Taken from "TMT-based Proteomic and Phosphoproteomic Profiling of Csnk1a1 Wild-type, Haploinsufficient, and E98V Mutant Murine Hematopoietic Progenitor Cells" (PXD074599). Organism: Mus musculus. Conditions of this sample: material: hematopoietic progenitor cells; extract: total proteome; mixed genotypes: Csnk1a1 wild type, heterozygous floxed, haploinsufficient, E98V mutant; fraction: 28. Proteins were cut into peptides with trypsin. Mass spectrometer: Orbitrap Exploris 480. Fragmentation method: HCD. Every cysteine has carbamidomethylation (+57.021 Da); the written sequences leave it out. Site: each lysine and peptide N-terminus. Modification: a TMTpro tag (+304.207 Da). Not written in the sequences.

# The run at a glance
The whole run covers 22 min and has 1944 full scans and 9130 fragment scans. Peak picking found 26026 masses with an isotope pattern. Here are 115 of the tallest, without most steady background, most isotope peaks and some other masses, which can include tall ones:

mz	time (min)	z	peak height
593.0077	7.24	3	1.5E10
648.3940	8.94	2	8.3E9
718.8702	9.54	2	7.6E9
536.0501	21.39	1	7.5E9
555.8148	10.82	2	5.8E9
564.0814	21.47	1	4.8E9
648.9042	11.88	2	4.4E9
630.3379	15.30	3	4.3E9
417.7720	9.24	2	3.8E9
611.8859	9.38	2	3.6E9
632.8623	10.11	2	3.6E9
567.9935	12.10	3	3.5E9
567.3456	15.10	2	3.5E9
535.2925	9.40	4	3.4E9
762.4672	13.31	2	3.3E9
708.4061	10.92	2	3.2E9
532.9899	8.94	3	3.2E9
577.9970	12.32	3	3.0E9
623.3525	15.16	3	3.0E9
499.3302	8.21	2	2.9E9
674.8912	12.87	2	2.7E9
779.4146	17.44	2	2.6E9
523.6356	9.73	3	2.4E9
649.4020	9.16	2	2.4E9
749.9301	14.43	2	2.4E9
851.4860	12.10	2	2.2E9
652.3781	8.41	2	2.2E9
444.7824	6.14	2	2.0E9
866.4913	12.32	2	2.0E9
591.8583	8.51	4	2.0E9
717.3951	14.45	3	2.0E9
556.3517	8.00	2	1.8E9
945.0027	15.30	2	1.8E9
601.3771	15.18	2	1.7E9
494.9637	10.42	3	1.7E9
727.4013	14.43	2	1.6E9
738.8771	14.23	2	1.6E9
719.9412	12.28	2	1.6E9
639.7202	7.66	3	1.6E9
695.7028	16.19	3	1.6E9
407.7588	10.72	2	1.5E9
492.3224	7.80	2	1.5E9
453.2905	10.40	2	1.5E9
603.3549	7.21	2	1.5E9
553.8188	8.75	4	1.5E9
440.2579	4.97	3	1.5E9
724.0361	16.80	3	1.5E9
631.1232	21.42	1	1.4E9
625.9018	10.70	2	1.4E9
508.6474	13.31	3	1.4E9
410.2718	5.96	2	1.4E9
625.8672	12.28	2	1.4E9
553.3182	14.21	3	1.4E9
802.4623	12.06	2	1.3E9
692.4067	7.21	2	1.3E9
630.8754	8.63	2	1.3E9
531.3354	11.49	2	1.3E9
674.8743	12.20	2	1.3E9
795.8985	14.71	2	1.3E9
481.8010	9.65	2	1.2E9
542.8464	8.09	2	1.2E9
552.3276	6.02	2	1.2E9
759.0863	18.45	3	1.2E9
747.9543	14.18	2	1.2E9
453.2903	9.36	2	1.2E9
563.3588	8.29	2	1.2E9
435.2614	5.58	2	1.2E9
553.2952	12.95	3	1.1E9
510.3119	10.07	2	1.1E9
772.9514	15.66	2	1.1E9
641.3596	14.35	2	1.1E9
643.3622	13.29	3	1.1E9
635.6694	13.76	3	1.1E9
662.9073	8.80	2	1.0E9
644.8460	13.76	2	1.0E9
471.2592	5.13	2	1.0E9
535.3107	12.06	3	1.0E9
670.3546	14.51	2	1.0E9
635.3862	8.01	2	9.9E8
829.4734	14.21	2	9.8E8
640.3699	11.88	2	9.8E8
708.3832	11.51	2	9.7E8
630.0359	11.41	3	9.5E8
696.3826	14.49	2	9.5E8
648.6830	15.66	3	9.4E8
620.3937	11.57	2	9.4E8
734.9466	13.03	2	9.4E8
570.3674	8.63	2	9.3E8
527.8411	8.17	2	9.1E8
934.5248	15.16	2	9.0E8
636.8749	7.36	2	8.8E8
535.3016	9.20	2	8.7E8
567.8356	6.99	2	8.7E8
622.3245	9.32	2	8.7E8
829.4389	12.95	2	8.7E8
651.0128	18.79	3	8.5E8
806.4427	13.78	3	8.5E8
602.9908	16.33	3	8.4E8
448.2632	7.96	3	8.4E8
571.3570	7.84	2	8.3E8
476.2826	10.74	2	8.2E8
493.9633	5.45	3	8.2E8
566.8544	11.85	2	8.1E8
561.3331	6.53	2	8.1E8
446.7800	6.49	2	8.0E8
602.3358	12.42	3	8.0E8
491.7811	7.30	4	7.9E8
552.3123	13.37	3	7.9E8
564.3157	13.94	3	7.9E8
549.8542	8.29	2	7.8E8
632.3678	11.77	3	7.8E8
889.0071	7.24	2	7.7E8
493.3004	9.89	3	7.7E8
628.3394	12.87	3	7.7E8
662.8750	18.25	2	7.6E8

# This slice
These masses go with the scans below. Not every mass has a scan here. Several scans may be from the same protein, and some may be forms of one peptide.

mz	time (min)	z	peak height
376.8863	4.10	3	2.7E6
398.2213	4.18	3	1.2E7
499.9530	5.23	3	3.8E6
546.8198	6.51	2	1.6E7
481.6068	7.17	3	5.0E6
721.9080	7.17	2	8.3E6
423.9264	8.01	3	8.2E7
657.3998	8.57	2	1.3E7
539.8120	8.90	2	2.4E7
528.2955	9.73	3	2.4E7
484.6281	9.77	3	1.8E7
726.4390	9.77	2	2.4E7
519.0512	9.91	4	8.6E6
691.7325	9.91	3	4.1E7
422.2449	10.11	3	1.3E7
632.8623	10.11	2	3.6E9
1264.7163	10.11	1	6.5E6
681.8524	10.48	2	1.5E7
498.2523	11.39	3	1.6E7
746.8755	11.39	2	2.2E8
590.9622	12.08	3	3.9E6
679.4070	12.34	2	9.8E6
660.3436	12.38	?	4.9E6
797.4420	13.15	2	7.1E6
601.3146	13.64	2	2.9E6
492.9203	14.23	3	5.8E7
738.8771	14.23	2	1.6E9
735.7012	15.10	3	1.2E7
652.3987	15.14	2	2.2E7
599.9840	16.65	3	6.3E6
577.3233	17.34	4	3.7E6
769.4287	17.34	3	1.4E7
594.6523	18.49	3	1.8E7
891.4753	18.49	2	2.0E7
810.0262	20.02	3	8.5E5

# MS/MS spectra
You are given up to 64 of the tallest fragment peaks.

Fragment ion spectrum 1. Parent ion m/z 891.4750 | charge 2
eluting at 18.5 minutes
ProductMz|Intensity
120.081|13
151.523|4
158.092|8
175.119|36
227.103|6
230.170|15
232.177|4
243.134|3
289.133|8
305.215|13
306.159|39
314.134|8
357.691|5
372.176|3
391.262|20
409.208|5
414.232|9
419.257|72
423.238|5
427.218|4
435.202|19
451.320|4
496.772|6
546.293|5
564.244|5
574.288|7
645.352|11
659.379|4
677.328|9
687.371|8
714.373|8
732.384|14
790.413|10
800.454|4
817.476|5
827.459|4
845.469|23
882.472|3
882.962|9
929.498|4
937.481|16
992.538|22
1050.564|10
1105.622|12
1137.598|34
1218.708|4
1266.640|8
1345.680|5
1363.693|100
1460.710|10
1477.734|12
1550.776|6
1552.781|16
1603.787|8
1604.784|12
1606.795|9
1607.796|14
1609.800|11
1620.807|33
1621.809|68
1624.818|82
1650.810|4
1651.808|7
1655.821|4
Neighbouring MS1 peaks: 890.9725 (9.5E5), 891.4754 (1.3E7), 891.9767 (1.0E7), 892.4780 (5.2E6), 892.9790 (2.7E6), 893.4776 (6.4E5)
Candidate sequences:
  NPESLFLLEEMR (0.99)
Peak labels: 120.081 F immonium, 158.092 y1-NH3, 175.119 y1, 227.103 internal-PE, 243.134 internal-LE, 289.133 y2-NH3, 305.215 cleaved tag, 306.159 y2, 314.134 internal-PES, 372.176 internal-LEE, 391.262 a1, 419.257 b1, 427.218 internal-PESL, 435.202 y3, 564.244 y4, 574.288 internal-PESLF, 645.352 b3, 677.328 y5, 687.371 internal-PESLFL, 714.373 b4-H2O, 732.384 b4, 790.413 y6, 817.476 a5, 827.459 b5-H2O, 845.469 b5, 882.472 precursor-H2O²⁺, 882.962 precursor-NH3²⁺, 937.481 y7, 992.538 b6, 1050.564 y8, 1105.622 b7, 1137.598 y9, 1218.708 b8, 1266.640 y10, 1345.680 y11-H2O, 1363.693 y11

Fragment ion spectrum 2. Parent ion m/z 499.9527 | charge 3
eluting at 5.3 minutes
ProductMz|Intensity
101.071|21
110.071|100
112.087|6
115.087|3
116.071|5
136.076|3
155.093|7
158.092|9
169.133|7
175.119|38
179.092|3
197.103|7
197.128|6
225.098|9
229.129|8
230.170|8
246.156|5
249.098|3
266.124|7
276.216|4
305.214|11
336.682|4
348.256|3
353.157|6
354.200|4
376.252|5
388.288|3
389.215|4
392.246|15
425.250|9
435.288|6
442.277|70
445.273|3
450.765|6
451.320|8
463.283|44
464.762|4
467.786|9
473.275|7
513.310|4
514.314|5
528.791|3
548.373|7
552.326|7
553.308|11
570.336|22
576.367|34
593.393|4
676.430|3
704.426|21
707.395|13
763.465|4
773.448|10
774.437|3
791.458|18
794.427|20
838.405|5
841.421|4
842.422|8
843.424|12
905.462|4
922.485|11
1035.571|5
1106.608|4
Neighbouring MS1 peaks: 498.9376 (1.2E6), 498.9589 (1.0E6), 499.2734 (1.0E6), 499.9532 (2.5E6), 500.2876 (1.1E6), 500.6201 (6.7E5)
Candidate sequences:
  SALQSHQPVAR (0.99)
Peak labels: 101.071 Q immonium, 110.071 H immonium, 112.087 R-NH3 immonium, 158.092 y1-NH3, 169.133 internal-PV-CO, 175.119 y1, 197.103 internal-SH-CO, 197.128 internal-PV, 225.098 internal-SH, 229.129 y2-NH3, 246.156 y2, 266.124 internal-HQ, 305.214 cleaved tag, 353.157 internal-QSH, 354.200 y6²⁺, 392.246 b1, 425.250 y4-NH3, 435.288 a2, 442.277 y4, 445.273 b2-H2O, 463.283 b2, 464.762 b6²⁺, 528.791 b7²⁺, 548.373 a3, 553.308 y5-NH3, 570.336 y5, 576.367 b3, 676.430 a4, 704.426 b4, 707.395 y6, 763.465 a5, 773.448 b5-H2O, 774.437 b5-NH3, 791.458 b5, 794.427 y7, 905.462 y8-NH3, 922.485 y8, 1035.571 y9, 1106.608 y10

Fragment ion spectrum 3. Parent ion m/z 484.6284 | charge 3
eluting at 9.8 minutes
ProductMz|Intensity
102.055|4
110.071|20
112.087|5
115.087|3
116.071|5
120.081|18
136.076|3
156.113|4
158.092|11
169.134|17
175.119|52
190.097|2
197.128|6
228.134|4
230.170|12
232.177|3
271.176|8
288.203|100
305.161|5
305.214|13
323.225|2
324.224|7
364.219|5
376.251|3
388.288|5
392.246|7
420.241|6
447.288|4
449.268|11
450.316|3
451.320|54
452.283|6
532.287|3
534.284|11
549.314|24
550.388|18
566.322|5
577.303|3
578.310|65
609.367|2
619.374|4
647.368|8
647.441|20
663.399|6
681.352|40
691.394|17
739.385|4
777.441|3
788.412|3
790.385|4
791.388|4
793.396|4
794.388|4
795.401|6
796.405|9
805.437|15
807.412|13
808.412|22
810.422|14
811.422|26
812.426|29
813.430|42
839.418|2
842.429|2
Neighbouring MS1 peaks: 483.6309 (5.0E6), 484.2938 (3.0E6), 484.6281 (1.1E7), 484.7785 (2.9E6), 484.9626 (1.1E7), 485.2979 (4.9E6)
Candidate sequences:
  SGEINPVK (0.99)
Peak labels: 102.055 E immonium, 305.214 cleaved tag, 324.224 y3²⁺, 392.246 b1, 449.268 b2, 451.320 y1, 550.388 y2, 578.310 b3, 647.441 y3, 663.399 a4, 691.394 b4, 777.441 a5, 788.412 b5-NH3, 805.437 b5

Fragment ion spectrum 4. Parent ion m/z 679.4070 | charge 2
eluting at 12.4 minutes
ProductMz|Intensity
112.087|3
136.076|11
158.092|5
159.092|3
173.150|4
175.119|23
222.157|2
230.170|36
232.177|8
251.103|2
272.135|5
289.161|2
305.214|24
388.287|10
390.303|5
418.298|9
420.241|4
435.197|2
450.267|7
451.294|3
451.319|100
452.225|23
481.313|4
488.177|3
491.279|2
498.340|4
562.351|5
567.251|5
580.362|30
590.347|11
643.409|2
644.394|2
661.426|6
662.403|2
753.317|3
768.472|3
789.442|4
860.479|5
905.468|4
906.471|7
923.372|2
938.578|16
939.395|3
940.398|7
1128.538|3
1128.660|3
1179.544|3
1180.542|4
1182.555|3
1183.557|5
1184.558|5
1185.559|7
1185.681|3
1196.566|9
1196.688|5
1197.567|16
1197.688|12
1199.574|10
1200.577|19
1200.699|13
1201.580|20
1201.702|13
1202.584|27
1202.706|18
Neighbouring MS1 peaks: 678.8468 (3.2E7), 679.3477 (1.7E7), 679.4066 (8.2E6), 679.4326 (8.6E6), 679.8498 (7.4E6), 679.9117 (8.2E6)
Candidate sequences:
  DAVAQAPLLR (0.90)
Peak labels: 112.087 R-NH3 immonium, 158.092 y1-NH3, 175.119 y1, 305.214 cleaved tag, 420.241 b1, 481.313 y4-NH3, 491.279 b2, 498.340 y4, 562.351 a3, 590.347 b3, 768.472 y7, 789.442 b5, 860.479 b6, 938.578 y9

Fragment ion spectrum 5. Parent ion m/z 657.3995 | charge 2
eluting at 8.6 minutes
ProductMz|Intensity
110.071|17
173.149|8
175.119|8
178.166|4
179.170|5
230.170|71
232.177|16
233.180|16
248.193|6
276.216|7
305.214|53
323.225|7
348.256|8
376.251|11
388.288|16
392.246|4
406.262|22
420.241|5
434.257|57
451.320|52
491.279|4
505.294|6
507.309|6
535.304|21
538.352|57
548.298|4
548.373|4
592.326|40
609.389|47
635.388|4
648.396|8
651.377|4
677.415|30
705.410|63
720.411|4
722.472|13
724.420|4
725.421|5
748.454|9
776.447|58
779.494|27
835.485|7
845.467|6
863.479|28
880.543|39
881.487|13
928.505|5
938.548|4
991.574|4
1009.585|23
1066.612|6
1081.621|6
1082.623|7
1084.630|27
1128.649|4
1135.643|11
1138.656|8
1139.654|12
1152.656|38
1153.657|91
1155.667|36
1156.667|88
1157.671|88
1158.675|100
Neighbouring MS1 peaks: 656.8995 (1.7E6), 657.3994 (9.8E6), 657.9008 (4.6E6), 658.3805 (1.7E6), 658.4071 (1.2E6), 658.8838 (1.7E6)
Candidate sequences:
  ETGLASK (0.98)
Peak labels: 305.214 cleaved tag, 406.262 a1, 434.257 b1, 451.320 y1, 507.309 a2, 535.304 b2, 538.352 y2, 592.326 b3, 609.389 y3, 648.396 precursor-H2O²⁺, 677.415 a4, 705.410 b4, 722.472 y4, 748.454 a5, 776.447 b5, 779.494 y5, 835.485 a6, 845.467 b6-H2O, 863.479 b6, 880.543 y6

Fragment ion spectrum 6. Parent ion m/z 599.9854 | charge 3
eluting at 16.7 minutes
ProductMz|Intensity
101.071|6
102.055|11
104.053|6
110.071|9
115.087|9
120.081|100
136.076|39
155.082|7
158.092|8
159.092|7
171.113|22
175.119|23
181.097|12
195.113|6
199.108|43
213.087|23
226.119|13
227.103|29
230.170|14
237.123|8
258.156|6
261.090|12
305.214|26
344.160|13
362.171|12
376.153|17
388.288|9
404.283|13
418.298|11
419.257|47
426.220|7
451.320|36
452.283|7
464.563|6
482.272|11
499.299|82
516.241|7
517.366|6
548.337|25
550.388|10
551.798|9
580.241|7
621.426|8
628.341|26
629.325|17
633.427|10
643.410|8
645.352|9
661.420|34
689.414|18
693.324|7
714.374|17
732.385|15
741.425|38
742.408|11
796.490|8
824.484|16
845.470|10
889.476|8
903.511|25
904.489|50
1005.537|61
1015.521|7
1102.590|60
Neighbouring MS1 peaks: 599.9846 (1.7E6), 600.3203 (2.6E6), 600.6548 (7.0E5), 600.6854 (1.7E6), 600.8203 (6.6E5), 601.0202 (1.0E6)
Compared with scan 1, the neutral mass is about 16.00 Da heavier. Recurring here: that scan's b1, b3, b4, b5 and y1. Shifted by that mass: scan 1's y4 to 580.241, y5 to 693.324.
Candidate sequences:
  NPESLFLLEEM[Oxidation]R (0.99)
Peak labels: 102.055 E immonium, 104.053 M immonium, 120.081 F immonium, 158.092 y1-NH3, 175.119 y1, 258.156 y2-CH4SO, 305.214 cleaved tag, 419.257 b1, 516.241 y4-CH4SO, 580.241 y4, 629.325 y5-CH4SO, 645.352 b3, 693.324 y5, 714.374 b4-H2O, 732.385 b4, 742.408 y6-CH4SO, 845.470 b5, 889.476 y7-CH4SO

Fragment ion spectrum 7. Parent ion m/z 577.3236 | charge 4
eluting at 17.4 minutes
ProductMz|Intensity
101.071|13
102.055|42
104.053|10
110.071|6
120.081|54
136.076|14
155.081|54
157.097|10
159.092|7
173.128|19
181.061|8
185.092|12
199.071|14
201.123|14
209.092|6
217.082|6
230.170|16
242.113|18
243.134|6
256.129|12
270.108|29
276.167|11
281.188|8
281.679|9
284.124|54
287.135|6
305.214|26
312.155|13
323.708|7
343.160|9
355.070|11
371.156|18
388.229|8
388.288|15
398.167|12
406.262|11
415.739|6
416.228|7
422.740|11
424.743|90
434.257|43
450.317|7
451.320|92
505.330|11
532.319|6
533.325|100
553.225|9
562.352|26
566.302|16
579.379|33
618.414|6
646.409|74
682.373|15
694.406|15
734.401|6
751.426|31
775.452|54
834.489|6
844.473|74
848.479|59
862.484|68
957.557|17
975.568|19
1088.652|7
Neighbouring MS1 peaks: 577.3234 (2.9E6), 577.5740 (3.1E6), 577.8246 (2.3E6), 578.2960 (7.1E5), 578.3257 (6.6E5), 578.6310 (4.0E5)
Candidate sequences:
  EVLESILSPGEPGDQK (0.99)
Peak labels: 101.071 Q immonium, 102.055 E immonium, 155.081 internal-PG, 157.097 internal-SP-CO, 173.128 internal-SI-CO, 185.092 internal-SP, 199.071 internal-ES-H2O, 201.123 internal-SI, 217.082 internal-ES, 242.113 internal-SPG, 243.134 internal-LE, 270.108 internal-PGD, 281.679 y2-NH3²⁺, 284.124 internal-PGE, 305.214 cleaved tag, 371.156 internal-SPGE, 398.167 internal-PGDQ, 406.262 a1, 415.739 y5-H2O²⁺, 416.228 y5-NH3²⁺, 424.743 y5²⁺, 434.257 b1, 451.320 y1, 505.330 a2, 533.325 b2, 553.225 internal-PGEPGD, 562.352 y2-NH3, 566.302 y8²⁺, 579.379 y2, 618.414 a3, 646.409 b3, 694.406 y3, 734.401 y4-NH3, 751.426 y4, 775.452 b4, 834.489 a5, 844.473 b5-H2O, 848.479 y5, 862.484 b5, 957.557 b6-H2O, 975.568 b6, 1088.652 b7

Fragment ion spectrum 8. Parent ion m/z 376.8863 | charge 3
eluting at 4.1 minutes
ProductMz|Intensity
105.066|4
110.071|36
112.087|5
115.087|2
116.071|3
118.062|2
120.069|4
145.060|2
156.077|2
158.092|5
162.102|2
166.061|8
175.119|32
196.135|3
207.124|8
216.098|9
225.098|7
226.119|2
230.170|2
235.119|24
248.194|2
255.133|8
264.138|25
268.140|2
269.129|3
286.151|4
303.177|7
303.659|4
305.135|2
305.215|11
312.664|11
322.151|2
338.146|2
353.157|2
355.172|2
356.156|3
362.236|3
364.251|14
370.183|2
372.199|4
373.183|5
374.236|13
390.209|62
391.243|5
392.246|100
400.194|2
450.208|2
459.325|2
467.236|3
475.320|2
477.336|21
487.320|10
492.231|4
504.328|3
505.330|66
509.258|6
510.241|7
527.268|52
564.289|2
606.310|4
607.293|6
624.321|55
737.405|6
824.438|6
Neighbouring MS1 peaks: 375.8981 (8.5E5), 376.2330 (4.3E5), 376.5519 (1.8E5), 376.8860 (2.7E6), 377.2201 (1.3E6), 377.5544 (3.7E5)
Candidate sequences:
  SLPHSQR (0.99)
Peak labels: 110.071 H immonium, 112.087 R-NH3 immonium, 158.092 y1-NH3, 175.119 y1, 207.124 internal-PH-CO, 216.098 internal-SQ, 225.098 internal-HS, 235.119 internal-PH, 255.133 y4-H2O²⁺, 264.138 y4²⁺, 286.151 y2-NH3, 303.177 y2, 303.659 y5-H2O²⁺, 305.215 cleaved tag, 312.664 y5²⁺, 322.151 internal-PHS, 353.157 internal-HSQ, 364.251 a1, 372.199 y3-H2O, 373.183 y3-NH3, 390.209 y3, 392.246 b1, 450.208 internal-PHSQ, 477.336 a2, 487.320 b2-H2O, 505.330 b2, 509.258 y4-H2O, 510.241 y4-NH3, 527.268 y4, 606.310 y5-H2O, 607.293 y5-NH3, 624.321 y5, 737.405 y6

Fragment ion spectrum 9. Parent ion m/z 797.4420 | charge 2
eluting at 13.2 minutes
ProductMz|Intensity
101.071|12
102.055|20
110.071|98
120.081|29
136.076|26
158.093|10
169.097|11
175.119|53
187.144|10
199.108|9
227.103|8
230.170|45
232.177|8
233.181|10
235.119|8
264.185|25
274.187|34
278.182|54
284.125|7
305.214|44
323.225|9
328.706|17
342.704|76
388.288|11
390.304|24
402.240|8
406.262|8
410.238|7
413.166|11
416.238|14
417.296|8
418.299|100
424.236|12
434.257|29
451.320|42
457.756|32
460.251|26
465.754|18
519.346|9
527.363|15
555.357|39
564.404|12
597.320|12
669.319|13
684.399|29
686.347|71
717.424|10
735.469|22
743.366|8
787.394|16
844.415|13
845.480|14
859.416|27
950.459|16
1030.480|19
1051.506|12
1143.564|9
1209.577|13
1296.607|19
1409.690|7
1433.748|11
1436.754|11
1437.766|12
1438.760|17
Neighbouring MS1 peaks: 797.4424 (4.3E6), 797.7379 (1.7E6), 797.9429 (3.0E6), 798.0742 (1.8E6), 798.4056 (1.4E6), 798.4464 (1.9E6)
Candidate sequences:
  EYFDGNLK (0.50)
Peak labels: 102.055 E immonium, 120.081 F immonium, 136.076 Y immonium, 305.214 cleaved tag, 406.262 a1, 434.257 b1, 451.320 y1, 564.404 y2, 597.320 b2, 735.469 y4, 859.416 b4, 1030.480 b6, 1143.564 b7

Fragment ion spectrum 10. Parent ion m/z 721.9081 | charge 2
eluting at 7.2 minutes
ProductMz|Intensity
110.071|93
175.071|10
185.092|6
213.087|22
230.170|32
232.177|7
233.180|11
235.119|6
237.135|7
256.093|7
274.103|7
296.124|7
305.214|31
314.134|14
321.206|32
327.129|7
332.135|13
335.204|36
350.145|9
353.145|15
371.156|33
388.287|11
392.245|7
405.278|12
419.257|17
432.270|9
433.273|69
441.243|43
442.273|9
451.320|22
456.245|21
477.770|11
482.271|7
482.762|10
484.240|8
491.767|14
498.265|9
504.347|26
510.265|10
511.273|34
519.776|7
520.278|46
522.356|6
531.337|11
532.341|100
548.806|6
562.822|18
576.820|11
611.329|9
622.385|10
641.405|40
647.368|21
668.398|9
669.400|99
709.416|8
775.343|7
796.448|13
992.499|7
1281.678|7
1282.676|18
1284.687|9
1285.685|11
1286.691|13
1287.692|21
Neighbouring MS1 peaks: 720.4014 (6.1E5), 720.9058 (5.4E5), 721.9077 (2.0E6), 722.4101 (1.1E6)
Candidate sequences:
  NLDSSGNK (0.99)
Peak labels: 305.214 cleaved tag, 419.257 b1, 451.320 y1, 456.245 y6²⁺, 504.347 a2, 532.341 b2, 622.385 y3, 647.368 b3, 709.416 y4, 796.448 y5, 992.499 b7

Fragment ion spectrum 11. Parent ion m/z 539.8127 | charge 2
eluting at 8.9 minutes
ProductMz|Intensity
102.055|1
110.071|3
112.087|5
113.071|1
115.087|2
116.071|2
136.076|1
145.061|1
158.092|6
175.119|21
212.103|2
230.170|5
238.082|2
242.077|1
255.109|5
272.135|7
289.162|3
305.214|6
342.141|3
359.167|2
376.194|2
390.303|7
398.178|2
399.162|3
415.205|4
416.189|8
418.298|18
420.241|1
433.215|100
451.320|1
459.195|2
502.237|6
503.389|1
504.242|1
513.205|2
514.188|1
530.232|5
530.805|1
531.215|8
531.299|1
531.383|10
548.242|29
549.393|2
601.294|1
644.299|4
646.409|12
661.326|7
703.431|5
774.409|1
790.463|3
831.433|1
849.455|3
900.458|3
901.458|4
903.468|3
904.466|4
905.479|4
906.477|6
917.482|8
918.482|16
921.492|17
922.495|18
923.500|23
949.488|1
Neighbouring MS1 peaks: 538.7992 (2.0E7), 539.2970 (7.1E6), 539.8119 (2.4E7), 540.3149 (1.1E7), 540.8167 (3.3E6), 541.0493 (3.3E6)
Candidate sequences:
  LLDGSGGR (0.75)
Peak labels: 112.087 R-NH3 immonium, 145.061 internal-GS, 158.092 y1-NH3, 175.119 y1, 272.135 y3-NH3, 289.162 y3, 305.214 cleaved tag, 359.167 y4-NH3, 376.194 y4, 390.303 a1, 415.205 y5-H2O, 416.189 y5-NH3, 418.298 b1, 433.215 y5, 503.389 a2, 530.232 y6-H2O, 530.805 precursor-H2O²⁺, 531.215 y6-NH3, 531.299 precursor-NH3²⁺, 531.383 b2, 548.242 y6, 644.299 y7-NH3, 646.409 b3, 661.326 y7, 703.431 b4, 790.463 b5

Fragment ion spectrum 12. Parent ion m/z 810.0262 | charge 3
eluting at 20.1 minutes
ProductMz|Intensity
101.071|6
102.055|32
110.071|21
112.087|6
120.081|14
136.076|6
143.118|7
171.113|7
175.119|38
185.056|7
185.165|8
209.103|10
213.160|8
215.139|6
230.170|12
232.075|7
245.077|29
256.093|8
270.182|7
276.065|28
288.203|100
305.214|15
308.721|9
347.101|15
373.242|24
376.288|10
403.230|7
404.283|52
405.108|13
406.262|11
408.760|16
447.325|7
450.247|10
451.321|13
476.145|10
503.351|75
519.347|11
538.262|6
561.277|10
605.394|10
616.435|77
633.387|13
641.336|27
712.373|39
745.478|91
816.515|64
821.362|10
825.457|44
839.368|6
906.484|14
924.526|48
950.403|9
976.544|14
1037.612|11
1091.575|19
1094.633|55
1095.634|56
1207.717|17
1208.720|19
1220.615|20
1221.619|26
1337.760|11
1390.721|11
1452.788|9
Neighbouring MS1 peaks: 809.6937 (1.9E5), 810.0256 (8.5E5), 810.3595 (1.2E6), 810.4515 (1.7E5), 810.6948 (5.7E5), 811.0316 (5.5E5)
Candidate sequences: no peptide assigned

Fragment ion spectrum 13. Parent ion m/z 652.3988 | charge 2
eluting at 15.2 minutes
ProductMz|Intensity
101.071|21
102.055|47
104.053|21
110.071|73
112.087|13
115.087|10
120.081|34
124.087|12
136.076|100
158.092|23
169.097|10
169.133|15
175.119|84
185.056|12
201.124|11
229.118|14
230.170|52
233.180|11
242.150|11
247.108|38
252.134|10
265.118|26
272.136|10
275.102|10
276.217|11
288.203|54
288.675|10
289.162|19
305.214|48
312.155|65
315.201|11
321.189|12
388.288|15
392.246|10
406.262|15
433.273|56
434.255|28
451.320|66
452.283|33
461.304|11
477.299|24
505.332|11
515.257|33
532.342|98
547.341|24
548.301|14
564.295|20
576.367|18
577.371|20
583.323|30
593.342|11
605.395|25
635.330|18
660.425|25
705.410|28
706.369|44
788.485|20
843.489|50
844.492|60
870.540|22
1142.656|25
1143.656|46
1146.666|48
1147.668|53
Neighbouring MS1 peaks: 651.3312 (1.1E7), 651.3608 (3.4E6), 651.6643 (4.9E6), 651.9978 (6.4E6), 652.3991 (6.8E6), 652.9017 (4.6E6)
Candidate sequences:
  ELLQVELR (0.98)
Peak labels: 101.071 Q immonium, 102.055 E immonium, 112.087 R-NH3 immonium, 158.092 y1-NH3, 175.119 y1, 288.203 y2, 305.214 cleaved tag, 406.262 a1, 434.255 b1, 547.341 b2, 660.425 b3, 788.485 b4, 870.540 y7

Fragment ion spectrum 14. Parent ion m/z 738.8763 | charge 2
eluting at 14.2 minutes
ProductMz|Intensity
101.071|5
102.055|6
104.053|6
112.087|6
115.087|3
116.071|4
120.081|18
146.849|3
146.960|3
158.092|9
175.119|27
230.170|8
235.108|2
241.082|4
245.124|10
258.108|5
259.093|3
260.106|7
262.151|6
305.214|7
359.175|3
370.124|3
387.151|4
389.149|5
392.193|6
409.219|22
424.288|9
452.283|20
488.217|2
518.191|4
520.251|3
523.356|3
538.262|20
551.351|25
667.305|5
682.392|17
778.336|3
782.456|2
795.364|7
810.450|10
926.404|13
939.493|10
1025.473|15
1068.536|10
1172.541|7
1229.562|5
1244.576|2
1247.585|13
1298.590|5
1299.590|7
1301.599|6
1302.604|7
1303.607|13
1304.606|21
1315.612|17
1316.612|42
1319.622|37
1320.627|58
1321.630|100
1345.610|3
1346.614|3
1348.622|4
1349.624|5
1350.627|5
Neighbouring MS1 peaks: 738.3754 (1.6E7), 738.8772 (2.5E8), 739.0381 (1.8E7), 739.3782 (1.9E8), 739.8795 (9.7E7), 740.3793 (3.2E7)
Candidate sequences:
  FVMQEEFSR (0.99)
Peak labels: 101.071 Q immonium, 102.055 E immonium, 104.053 M immonium, 112.087 R-NH3 immonium, 120.081 F immonium, 158.092 y1-NH3, 175.119 y1, 245.124 y2-NH3, 262.151 y2, 305.214 cleaved tag, 359.175 internal-VMQ, 387.151 internal-QEE, 389.149 internal-MQE, 392.193 y3-NH3, 409.219 y3, 424.288 a1, 452.283 b1, 488.217 internal-VMQE, 518.191 internal-MQEE, 520.251 y4-H2O, 523.356 a2, 538.262 y4, 551.351 b2, 667.305 y5, 682.392 b3, 778.336 y6-NH3, 782.456 a4, 795.364 y6, 810.450 b4, 926.404 y7, 939.493 b5, 1025.473 y8, 1068.536 b6

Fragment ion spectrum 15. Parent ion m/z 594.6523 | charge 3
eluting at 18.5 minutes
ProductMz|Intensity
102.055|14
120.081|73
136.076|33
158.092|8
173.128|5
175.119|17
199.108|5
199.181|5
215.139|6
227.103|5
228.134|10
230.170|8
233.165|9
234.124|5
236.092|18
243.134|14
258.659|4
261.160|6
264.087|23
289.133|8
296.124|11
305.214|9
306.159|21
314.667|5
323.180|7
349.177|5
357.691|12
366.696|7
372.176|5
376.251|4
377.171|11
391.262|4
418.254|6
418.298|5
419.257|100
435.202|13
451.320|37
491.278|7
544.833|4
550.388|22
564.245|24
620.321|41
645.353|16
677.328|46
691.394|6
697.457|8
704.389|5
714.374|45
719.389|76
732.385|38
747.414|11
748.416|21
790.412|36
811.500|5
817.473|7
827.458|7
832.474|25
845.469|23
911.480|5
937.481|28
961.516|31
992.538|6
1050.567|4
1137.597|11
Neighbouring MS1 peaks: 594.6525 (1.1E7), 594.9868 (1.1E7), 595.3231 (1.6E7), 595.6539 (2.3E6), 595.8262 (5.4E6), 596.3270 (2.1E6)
The same neutral mass as scan 1, at another charge and at about the same time. Recurring here: that scan's y2, y3, y4, y5, y6, y7, y8 and y9.
Candidate sequences:
  NPESLFLLEEMR (0.99)
Peak labels: 102.055 E immonium, 120.081 F immonium, 158.092 y1-NH3, 175.119 y1, 199.108 internal-PE-CO, 215.139 internal-LE-CO, 227.103 internal-PE, 233.165 internal-LF-CO, 243.134 internal-LE, 261.160 internal-LF, 289.133 y2-NH3, 305.214 cleaved tag, 306.159 y2, 372.176 internal-LEE, 391.262 a1, 419.257 b1, 435.202 y3, 564.245 y4, 645.353 b3, 677.328 y5, 704.389 a4, 714.374 b4-H2O, 732.385 b4, 790.412 y6, 817.473 a5, 827.458 b5-H2O, 845.469 b5, 937.481 y7, 992.538 b6, 1050.567 y8, 1137.597 y9

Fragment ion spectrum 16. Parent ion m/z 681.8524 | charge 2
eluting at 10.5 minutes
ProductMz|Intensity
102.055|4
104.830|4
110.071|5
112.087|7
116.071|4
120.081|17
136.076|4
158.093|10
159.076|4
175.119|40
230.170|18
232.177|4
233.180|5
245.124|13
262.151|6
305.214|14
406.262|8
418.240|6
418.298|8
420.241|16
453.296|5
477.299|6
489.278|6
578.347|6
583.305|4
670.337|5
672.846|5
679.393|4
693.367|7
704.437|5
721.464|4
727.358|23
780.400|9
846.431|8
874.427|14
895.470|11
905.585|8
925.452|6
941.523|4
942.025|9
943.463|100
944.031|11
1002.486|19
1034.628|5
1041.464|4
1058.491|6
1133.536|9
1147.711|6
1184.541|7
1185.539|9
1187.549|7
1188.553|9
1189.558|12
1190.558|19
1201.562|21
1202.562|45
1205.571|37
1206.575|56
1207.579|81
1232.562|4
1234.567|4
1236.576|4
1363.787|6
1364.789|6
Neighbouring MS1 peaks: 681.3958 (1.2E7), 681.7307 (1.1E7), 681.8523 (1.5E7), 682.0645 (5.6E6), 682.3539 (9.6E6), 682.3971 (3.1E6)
Candidate sequences:
  DYSGFAGVSR (0.99)
Peak labels: 112.087 R-NH3 immonium, 120.081 F immonium, 136.076 Y immonium, 158.093 y1-NH3, 175.119 y1, 245.124 y2-NH3, 262.151 y2, 305.214 cleaved tag, 418.240 y4, 420.241 b1, 489.278 y5, 583.305 b2, 670.337 b3, 672.846 precursor-H2O²⁺, 693.367 y7, 727.358 b4, 780.400 y8, 846.431 a5, 874.427 b5, 925.452 y9-H2O, 943.463 y9, 1002.486 b7

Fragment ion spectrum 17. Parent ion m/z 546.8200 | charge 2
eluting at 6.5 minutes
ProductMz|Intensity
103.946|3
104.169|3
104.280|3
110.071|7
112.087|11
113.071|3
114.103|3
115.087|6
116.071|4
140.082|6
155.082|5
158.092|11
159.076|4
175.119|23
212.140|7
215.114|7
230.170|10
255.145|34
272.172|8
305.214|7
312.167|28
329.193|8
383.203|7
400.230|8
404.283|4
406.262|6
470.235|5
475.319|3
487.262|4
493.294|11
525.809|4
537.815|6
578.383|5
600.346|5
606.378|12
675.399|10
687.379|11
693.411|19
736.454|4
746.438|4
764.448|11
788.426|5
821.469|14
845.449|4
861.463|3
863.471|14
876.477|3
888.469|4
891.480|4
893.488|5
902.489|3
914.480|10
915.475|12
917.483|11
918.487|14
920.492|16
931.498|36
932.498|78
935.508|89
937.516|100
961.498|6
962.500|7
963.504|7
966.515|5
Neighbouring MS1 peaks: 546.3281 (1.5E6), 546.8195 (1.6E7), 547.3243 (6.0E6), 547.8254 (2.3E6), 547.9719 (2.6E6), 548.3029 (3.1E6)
Candidate sequences:
  TSLSAGPR (0.99)
Peak labels: 112.087 R-NH3 immonium, 158.092 y1-NH3, 175.119 y1, 255.145 y2-NH3, 272.172 y2, 305.214 cleaved tag, 312.167 y3-NH3, 329.193 y3, 383.203 y4-NH3, 400.230 y4, 406.262 b1, 470.235 y5-NH3, 487.262 y5, 493.294 b2, 537.815 precursor-H2O²⁺, 578.383 a3, 600.346 y6, 606.378 b3, 675.399 b4-H2O, 687.379 y7, 693.411 b4, 736.454 a5, 746.438 b5-H2O, 764.448 b5, 821.469 b6

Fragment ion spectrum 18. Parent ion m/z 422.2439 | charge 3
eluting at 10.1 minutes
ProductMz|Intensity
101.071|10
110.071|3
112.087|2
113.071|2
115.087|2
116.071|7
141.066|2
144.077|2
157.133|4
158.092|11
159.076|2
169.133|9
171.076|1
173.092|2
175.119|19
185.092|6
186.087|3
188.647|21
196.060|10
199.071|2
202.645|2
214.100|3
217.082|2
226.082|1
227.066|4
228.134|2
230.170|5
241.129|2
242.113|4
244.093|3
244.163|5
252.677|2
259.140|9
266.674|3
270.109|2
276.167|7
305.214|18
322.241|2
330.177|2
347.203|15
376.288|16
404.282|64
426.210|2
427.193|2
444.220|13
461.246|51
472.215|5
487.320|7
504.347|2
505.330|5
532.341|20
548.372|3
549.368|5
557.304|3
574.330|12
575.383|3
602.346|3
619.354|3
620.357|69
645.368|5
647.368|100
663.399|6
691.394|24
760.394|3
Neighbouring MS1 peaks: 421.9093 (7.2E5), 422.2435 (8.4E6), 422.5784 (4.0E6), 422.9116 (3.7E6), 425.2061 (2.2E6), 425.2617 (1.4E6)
Candidate sequences:
  VTDALNATR (0.99)
Peak labels: 112.087 R-NH3 immonium, 158.092 y1-NH3, 173.092 internal-AT, 175.119 y1, 186.087 internal-NA, 199.071 internal-TD-H2O, 217.082 internal-TD, 228.134 internal-LN, 259.140 y2-NH3, 276.167 y2, 305.214 cleaved tag, 330.177 y3-NH3, 347.203 y3, 376.288 a1, 404.282 b1, 444.220 y4-NH3, 461.246 y4, 487.320 b2-H2O, 505.330 b2, 557.304 y5-NH3, 574.330 y5, 602.346 b3-H2O, 620.357 b3, 645.368 y6, 663.399 a4, 691.394 b4, 760.394 y7

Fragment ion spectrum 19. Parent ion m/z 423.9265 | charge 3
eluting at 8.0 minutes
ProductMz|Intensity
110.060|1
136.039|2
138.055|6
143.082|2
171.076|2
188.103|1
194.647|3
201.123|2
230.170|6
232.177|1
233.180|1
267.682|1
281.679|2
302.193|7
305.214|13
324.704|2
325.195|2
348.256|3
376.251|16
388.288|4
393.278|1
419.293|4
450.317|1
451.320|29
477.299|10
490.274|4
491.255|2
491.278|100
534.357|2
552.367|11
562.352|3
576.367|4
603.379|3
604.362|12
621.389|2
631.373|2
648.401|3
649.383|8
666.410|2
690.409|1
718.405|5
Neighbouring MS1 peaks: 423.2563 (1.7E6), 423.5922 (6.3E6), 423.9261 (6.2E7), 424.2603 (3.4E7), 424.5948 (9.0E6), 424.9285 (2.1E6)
Candidate sequences:
  DAISAGK (0.70)
Peak labels: 201.123 internal-IS, 281.679 y3-NH3²⁺, 305.214 cleaved tag, 324.704 y4-H2O²⁺, 325.195 y4-NH3²⁺, 451.320 y1, 491.278 b2, 562.352 y3-NH3, 576.367 a3, 604.362 b3, 648.401 y4-H2O, 649.383 y4-NH3, 666.410 y4

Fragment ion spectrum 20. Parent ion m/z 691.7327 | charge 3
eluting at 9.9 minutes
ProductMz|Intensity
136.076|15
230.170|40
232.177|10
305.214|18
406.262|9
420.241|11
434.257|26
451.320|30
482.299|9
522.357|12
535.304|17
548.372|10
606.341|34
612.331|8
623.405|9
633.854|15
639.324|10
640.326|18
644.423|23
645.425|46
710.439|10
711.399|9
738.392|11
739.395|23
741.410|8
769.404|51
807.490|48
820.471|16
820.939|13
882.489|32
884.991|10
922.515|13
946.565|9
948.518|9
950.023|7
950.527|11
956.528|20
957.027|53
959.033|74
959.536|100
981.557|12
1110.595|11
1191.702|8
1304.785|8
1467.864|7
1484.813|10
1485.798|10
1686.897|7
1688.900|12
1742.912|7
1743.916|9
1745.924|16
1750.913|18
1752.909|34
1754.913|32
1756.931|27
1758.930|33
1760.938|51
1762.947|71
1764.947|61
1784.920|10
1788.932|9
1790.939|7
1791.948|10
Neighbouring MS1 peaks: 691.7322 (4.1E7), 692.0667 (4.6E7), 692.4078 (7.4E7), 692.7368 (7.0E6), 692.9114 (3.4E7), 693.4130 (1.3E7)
Candidate sequences:
  ETAYIVERPSTAK (0.99)
Peak labels: 136.076 Y immonium, 305.214 cleaved tag, 406.262 a1, 434.257 b1, 451.320 y1, 482.299 y6²⁺, 522.357 y2, 535.304 b2, 606.341 b3, 623.405 y3, 633.854 b8²⁺, 710.439 y4, 741.410 a4, 769.404 b4, 807.490 y5, 820.471 y12²⁺, 882.489 b5, 946.565 y6-NH3, 981.557 b6, 1110.595 b7, 1191.702 y8, 1304.785 y9

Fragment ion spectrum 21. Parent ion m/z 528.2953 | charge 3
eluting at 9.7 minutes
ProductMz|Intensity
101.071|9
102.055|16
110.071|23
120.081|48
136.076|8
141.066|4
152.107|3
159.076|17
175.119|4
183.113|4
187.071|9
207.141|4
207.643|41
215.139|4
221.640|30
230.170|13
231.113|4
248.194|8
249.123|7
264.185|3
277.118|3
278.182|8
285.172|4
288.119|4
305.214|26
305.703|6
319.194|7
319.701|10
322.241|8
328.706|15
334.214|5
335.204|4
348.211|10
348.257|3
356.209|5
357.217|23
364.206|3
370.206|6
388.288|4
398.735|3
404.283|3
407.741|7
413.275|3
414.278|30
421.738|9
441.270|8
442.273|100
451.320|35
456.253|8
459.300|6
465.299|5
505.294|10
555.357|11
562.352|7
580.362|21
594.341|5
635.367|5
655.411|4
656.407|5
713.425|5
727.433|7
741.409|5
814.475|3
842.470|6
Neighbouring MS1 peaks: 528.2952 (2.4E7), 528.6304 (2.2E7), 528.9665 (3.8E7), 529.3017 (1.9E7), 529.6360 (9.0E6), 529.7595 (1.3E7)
Candidate sequences:
  HITAEM[Oxidation]EK (0.98)
Peak labels: 102.055 E immonium, 110.071 H immonium, 215.139 internal-IT, 221.640 b1²⁺, 278.182 b2²⁺, 305.214 cleaved tag, 319.701 b3-H2O²⁺, 328.706 b3²⁺, 364.206 y3²⁺, 414.278 a1, 442.273 b1, 451.320 y1, 555.357 b2, 562.352 y2-H2O, 580.362 y2, 656.407 b3

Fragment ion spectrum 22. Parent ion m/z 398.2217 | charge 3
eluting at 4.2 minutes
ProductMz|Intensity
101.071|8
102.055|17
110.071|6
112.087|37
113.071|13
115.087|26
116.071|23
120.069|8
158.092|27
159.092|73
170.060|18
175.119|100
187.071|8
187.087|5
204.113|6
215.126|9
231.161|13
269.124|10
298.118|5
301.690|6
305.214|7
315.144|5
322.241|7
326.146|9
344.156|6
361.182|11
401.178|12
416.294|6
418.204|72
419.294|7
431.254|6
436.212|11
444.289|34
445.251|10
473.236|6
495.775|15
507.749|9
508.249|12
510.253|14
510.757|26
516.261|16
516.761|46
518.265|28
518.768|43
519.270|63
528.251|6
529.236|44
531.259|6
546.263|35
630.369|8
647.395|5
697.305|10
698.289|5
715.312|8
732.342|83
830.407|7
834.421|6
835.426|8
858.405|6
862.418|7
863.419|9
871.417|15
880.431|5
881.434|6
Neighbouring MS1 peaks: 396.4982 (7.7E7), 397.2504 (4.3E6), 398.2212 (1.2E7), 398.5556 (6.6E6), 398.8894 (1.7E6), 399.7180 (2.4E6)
Candidate sequences:
  RWQGGER (0.99)
Peak labels: 101.071 Q immonium, 102.055 E immonium, 112.087 R-NH3 immonium, 158.092 y1-NH3, 159.092 W immonium, 175.119 y1, 187.071 internal-GE, 231.161 b1²⁺, 305.214 cleaved tag, 315.144 internal-WQ, 344.156 y3-NH3, 361.182 y3, 401.178 y4-NH3, 418.204 y4, 445.251 b5²⁺, 528.251 y5-H2O, 529.236 y5-NH3, 546.263 y5, 630.369 b2-NH3, 647.395 b2, 715.312 y6-NH3, 732.342 y6

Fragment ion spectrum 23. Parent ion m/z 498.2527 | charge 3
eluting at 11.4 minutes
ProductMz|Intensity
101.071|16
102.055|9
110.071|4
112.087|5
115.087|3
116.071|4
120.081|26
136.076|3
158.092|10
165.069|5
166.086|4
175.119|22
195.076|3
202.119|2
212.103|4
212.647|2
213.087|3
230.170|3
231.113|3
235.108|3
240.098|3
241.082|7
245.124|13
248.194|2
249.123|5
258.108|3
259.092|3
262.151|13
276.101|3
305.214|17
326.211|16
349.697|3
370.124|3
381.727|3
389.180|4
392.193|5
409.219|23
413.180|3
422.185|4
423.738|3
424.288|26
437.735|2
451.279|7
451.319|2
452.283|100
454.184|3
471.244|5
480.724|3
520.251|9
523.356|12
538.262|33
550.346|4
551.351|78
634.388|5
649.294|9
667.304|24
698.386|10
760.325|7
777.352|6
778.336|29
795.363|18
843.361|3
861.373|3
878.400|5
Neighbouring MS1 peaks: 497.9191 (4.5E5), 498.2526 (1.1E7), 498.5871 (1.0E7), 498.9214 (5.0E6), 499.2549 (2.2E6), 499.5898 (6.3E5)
Relative to scan 14, this peptide measures about 16.00 Da heavier. Recurring here: scan 14's b1, b2, y1, y2, y3, y4, y5 and y6. Shifted by that mass: that scan's b3 to 698.386.
Candidate sequences:
  FVM[Oxidation]QEEFSR (0.99)
Peak labels: 101.071 Q immonium, 102.055 E immonium, 112.087 R-NH3 immonium, 120.081 F immonium, 158.092 y1-NH3, 175.119 y1, 235.108 internal-FS, 240.098 internal-QE-H2O, 241.082 internal-EE-H2O, 245.124 y2-NH3, 258.108 internal-QE, 259.092 internal-EE, 262.151 y2, 276.101 internal-M[Oxidation]Q, 305.214 cleaved tag, 389.180 y6-H2O²⁺, 392.193 y3-NH3, 409.219 y3, 424.288 a1, 452.283 b1, 520.251 y4-H2O, 523.356 a2, 538.262 y4, 551.351 b2, 634.388 b3-CH4SO, 649.294 y5-H2O, 667.304 y5, 698.386 b3, 777.352 y6-H2O, 778.336 y6-NH3, 795.363 y6, 878.400 y7-CH4SO

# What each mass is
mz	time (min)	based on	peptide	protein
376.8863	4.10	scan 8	SLPHSQR	Cherp
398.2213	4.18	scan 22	RWQGGER	Safb
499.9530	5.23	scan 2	SALQSHQPVAR	Phrf1
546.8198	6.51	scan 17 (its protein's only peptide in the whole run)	TSLSAGPR	Trip4 (rests on one peptide)
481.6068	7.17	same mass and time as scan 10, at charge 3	NLDSSGNK	Safb
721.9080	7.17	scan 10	NLDSSGNK	Safb
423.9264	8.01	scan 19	DAISAGK (uncertain)	Cherp, if the peptide is right
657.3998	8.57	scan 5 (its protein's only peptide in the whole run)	ETGLASK	Tiam1 (rests on one peptide)
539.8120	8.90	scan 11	LLDGSGGR (uncertain)	-
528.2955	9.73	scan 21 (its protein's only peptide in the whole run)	HITAEM[Oxidation]EK	Sdk2 (rests on one peptide)
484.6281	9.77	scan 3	SGEINPVK	Phrf1 (or a close relative)
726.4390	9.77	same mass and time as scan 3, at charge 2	SGEINPVK	Phrf1 (or a close relative)
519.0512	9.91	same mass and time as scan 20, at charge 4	ETAYIVERPSTAK	Bclaf1
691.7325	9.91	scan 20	ETAYIVERPSTAK	Bclaf1
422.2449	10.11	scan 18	VTDALNATR	Hspd1
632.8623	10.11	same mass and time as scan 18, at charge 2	VTDALNATR	Hspd1
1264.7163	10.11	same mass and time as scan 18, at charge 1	VTDALNATR	Hspd1
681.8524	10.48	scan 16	DYSGFAGVSR	Bclaf1
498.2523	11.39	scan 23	FVM[Oxidation]QEEFSR	Pdia3
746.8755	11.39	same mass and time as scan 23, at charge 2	FVM[Oxidation]QEEFSR	Pdia3
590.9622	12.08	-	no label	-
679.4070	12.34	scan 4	DAVAQAPLLR	Phrf1
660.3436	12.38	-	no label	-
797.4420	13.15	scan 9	EYFDGNLK (uncertain)	Pdia3, if the peptide is right
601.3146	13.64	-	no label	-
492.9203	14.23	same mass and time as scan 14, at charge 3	FVMQEEFSR	Pdia3
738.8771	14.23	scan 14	FVMQEEFSR	Pdia3
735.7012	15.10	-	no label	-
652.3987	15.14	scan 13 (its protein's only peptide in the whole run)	ELLQVELR	Dtwd1 (rests on one peptide)
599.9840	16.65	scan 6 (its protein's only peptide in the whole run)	NPESLFLLEEM[Oxidation]R	Myo1f (rests on one peptide)
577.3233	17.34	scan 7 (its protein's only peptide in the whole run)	EVLESILSPGEPGDQK	Ppp1r18 (rests on one peptide)
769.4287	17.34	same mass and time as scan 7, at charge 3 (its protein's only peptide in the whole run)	EVLESILSPGEPGDQK	Ppp1r18 (rests on one peptide)
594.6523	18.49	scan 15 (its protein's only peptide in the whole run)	NPESLFLLEEMR	Myo1f (rests on one peptide)
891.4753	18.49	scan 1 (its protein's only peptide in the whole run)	NPESLFLLEEMR	Myo1f (rests on one peptide)
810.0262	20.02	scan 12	no label	-

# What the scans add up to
- Scans 2, 3 and 4: 3 peptides of PHD and RING finger domain-containing protein 1 (Phrf1, A6H619). These scans cover residues 469-479, 1394-1403 and 1641-1648 of its 1682 residues. 1 of the peptides could also come from a close relative.
- Scans 10 and 22: 2 peptides of Scaffold attachment factor B1 (Safb, D3YXK2). These scans cover residues 47-54 and 870-876 of its 937 residues.
- Scans 16 and 20: 2 peptides of Bcl-2-associated transcription factor 1 (Bclaf1, Q8K019). These scans cover residues 461-473 and 784-793 of its 919 residues.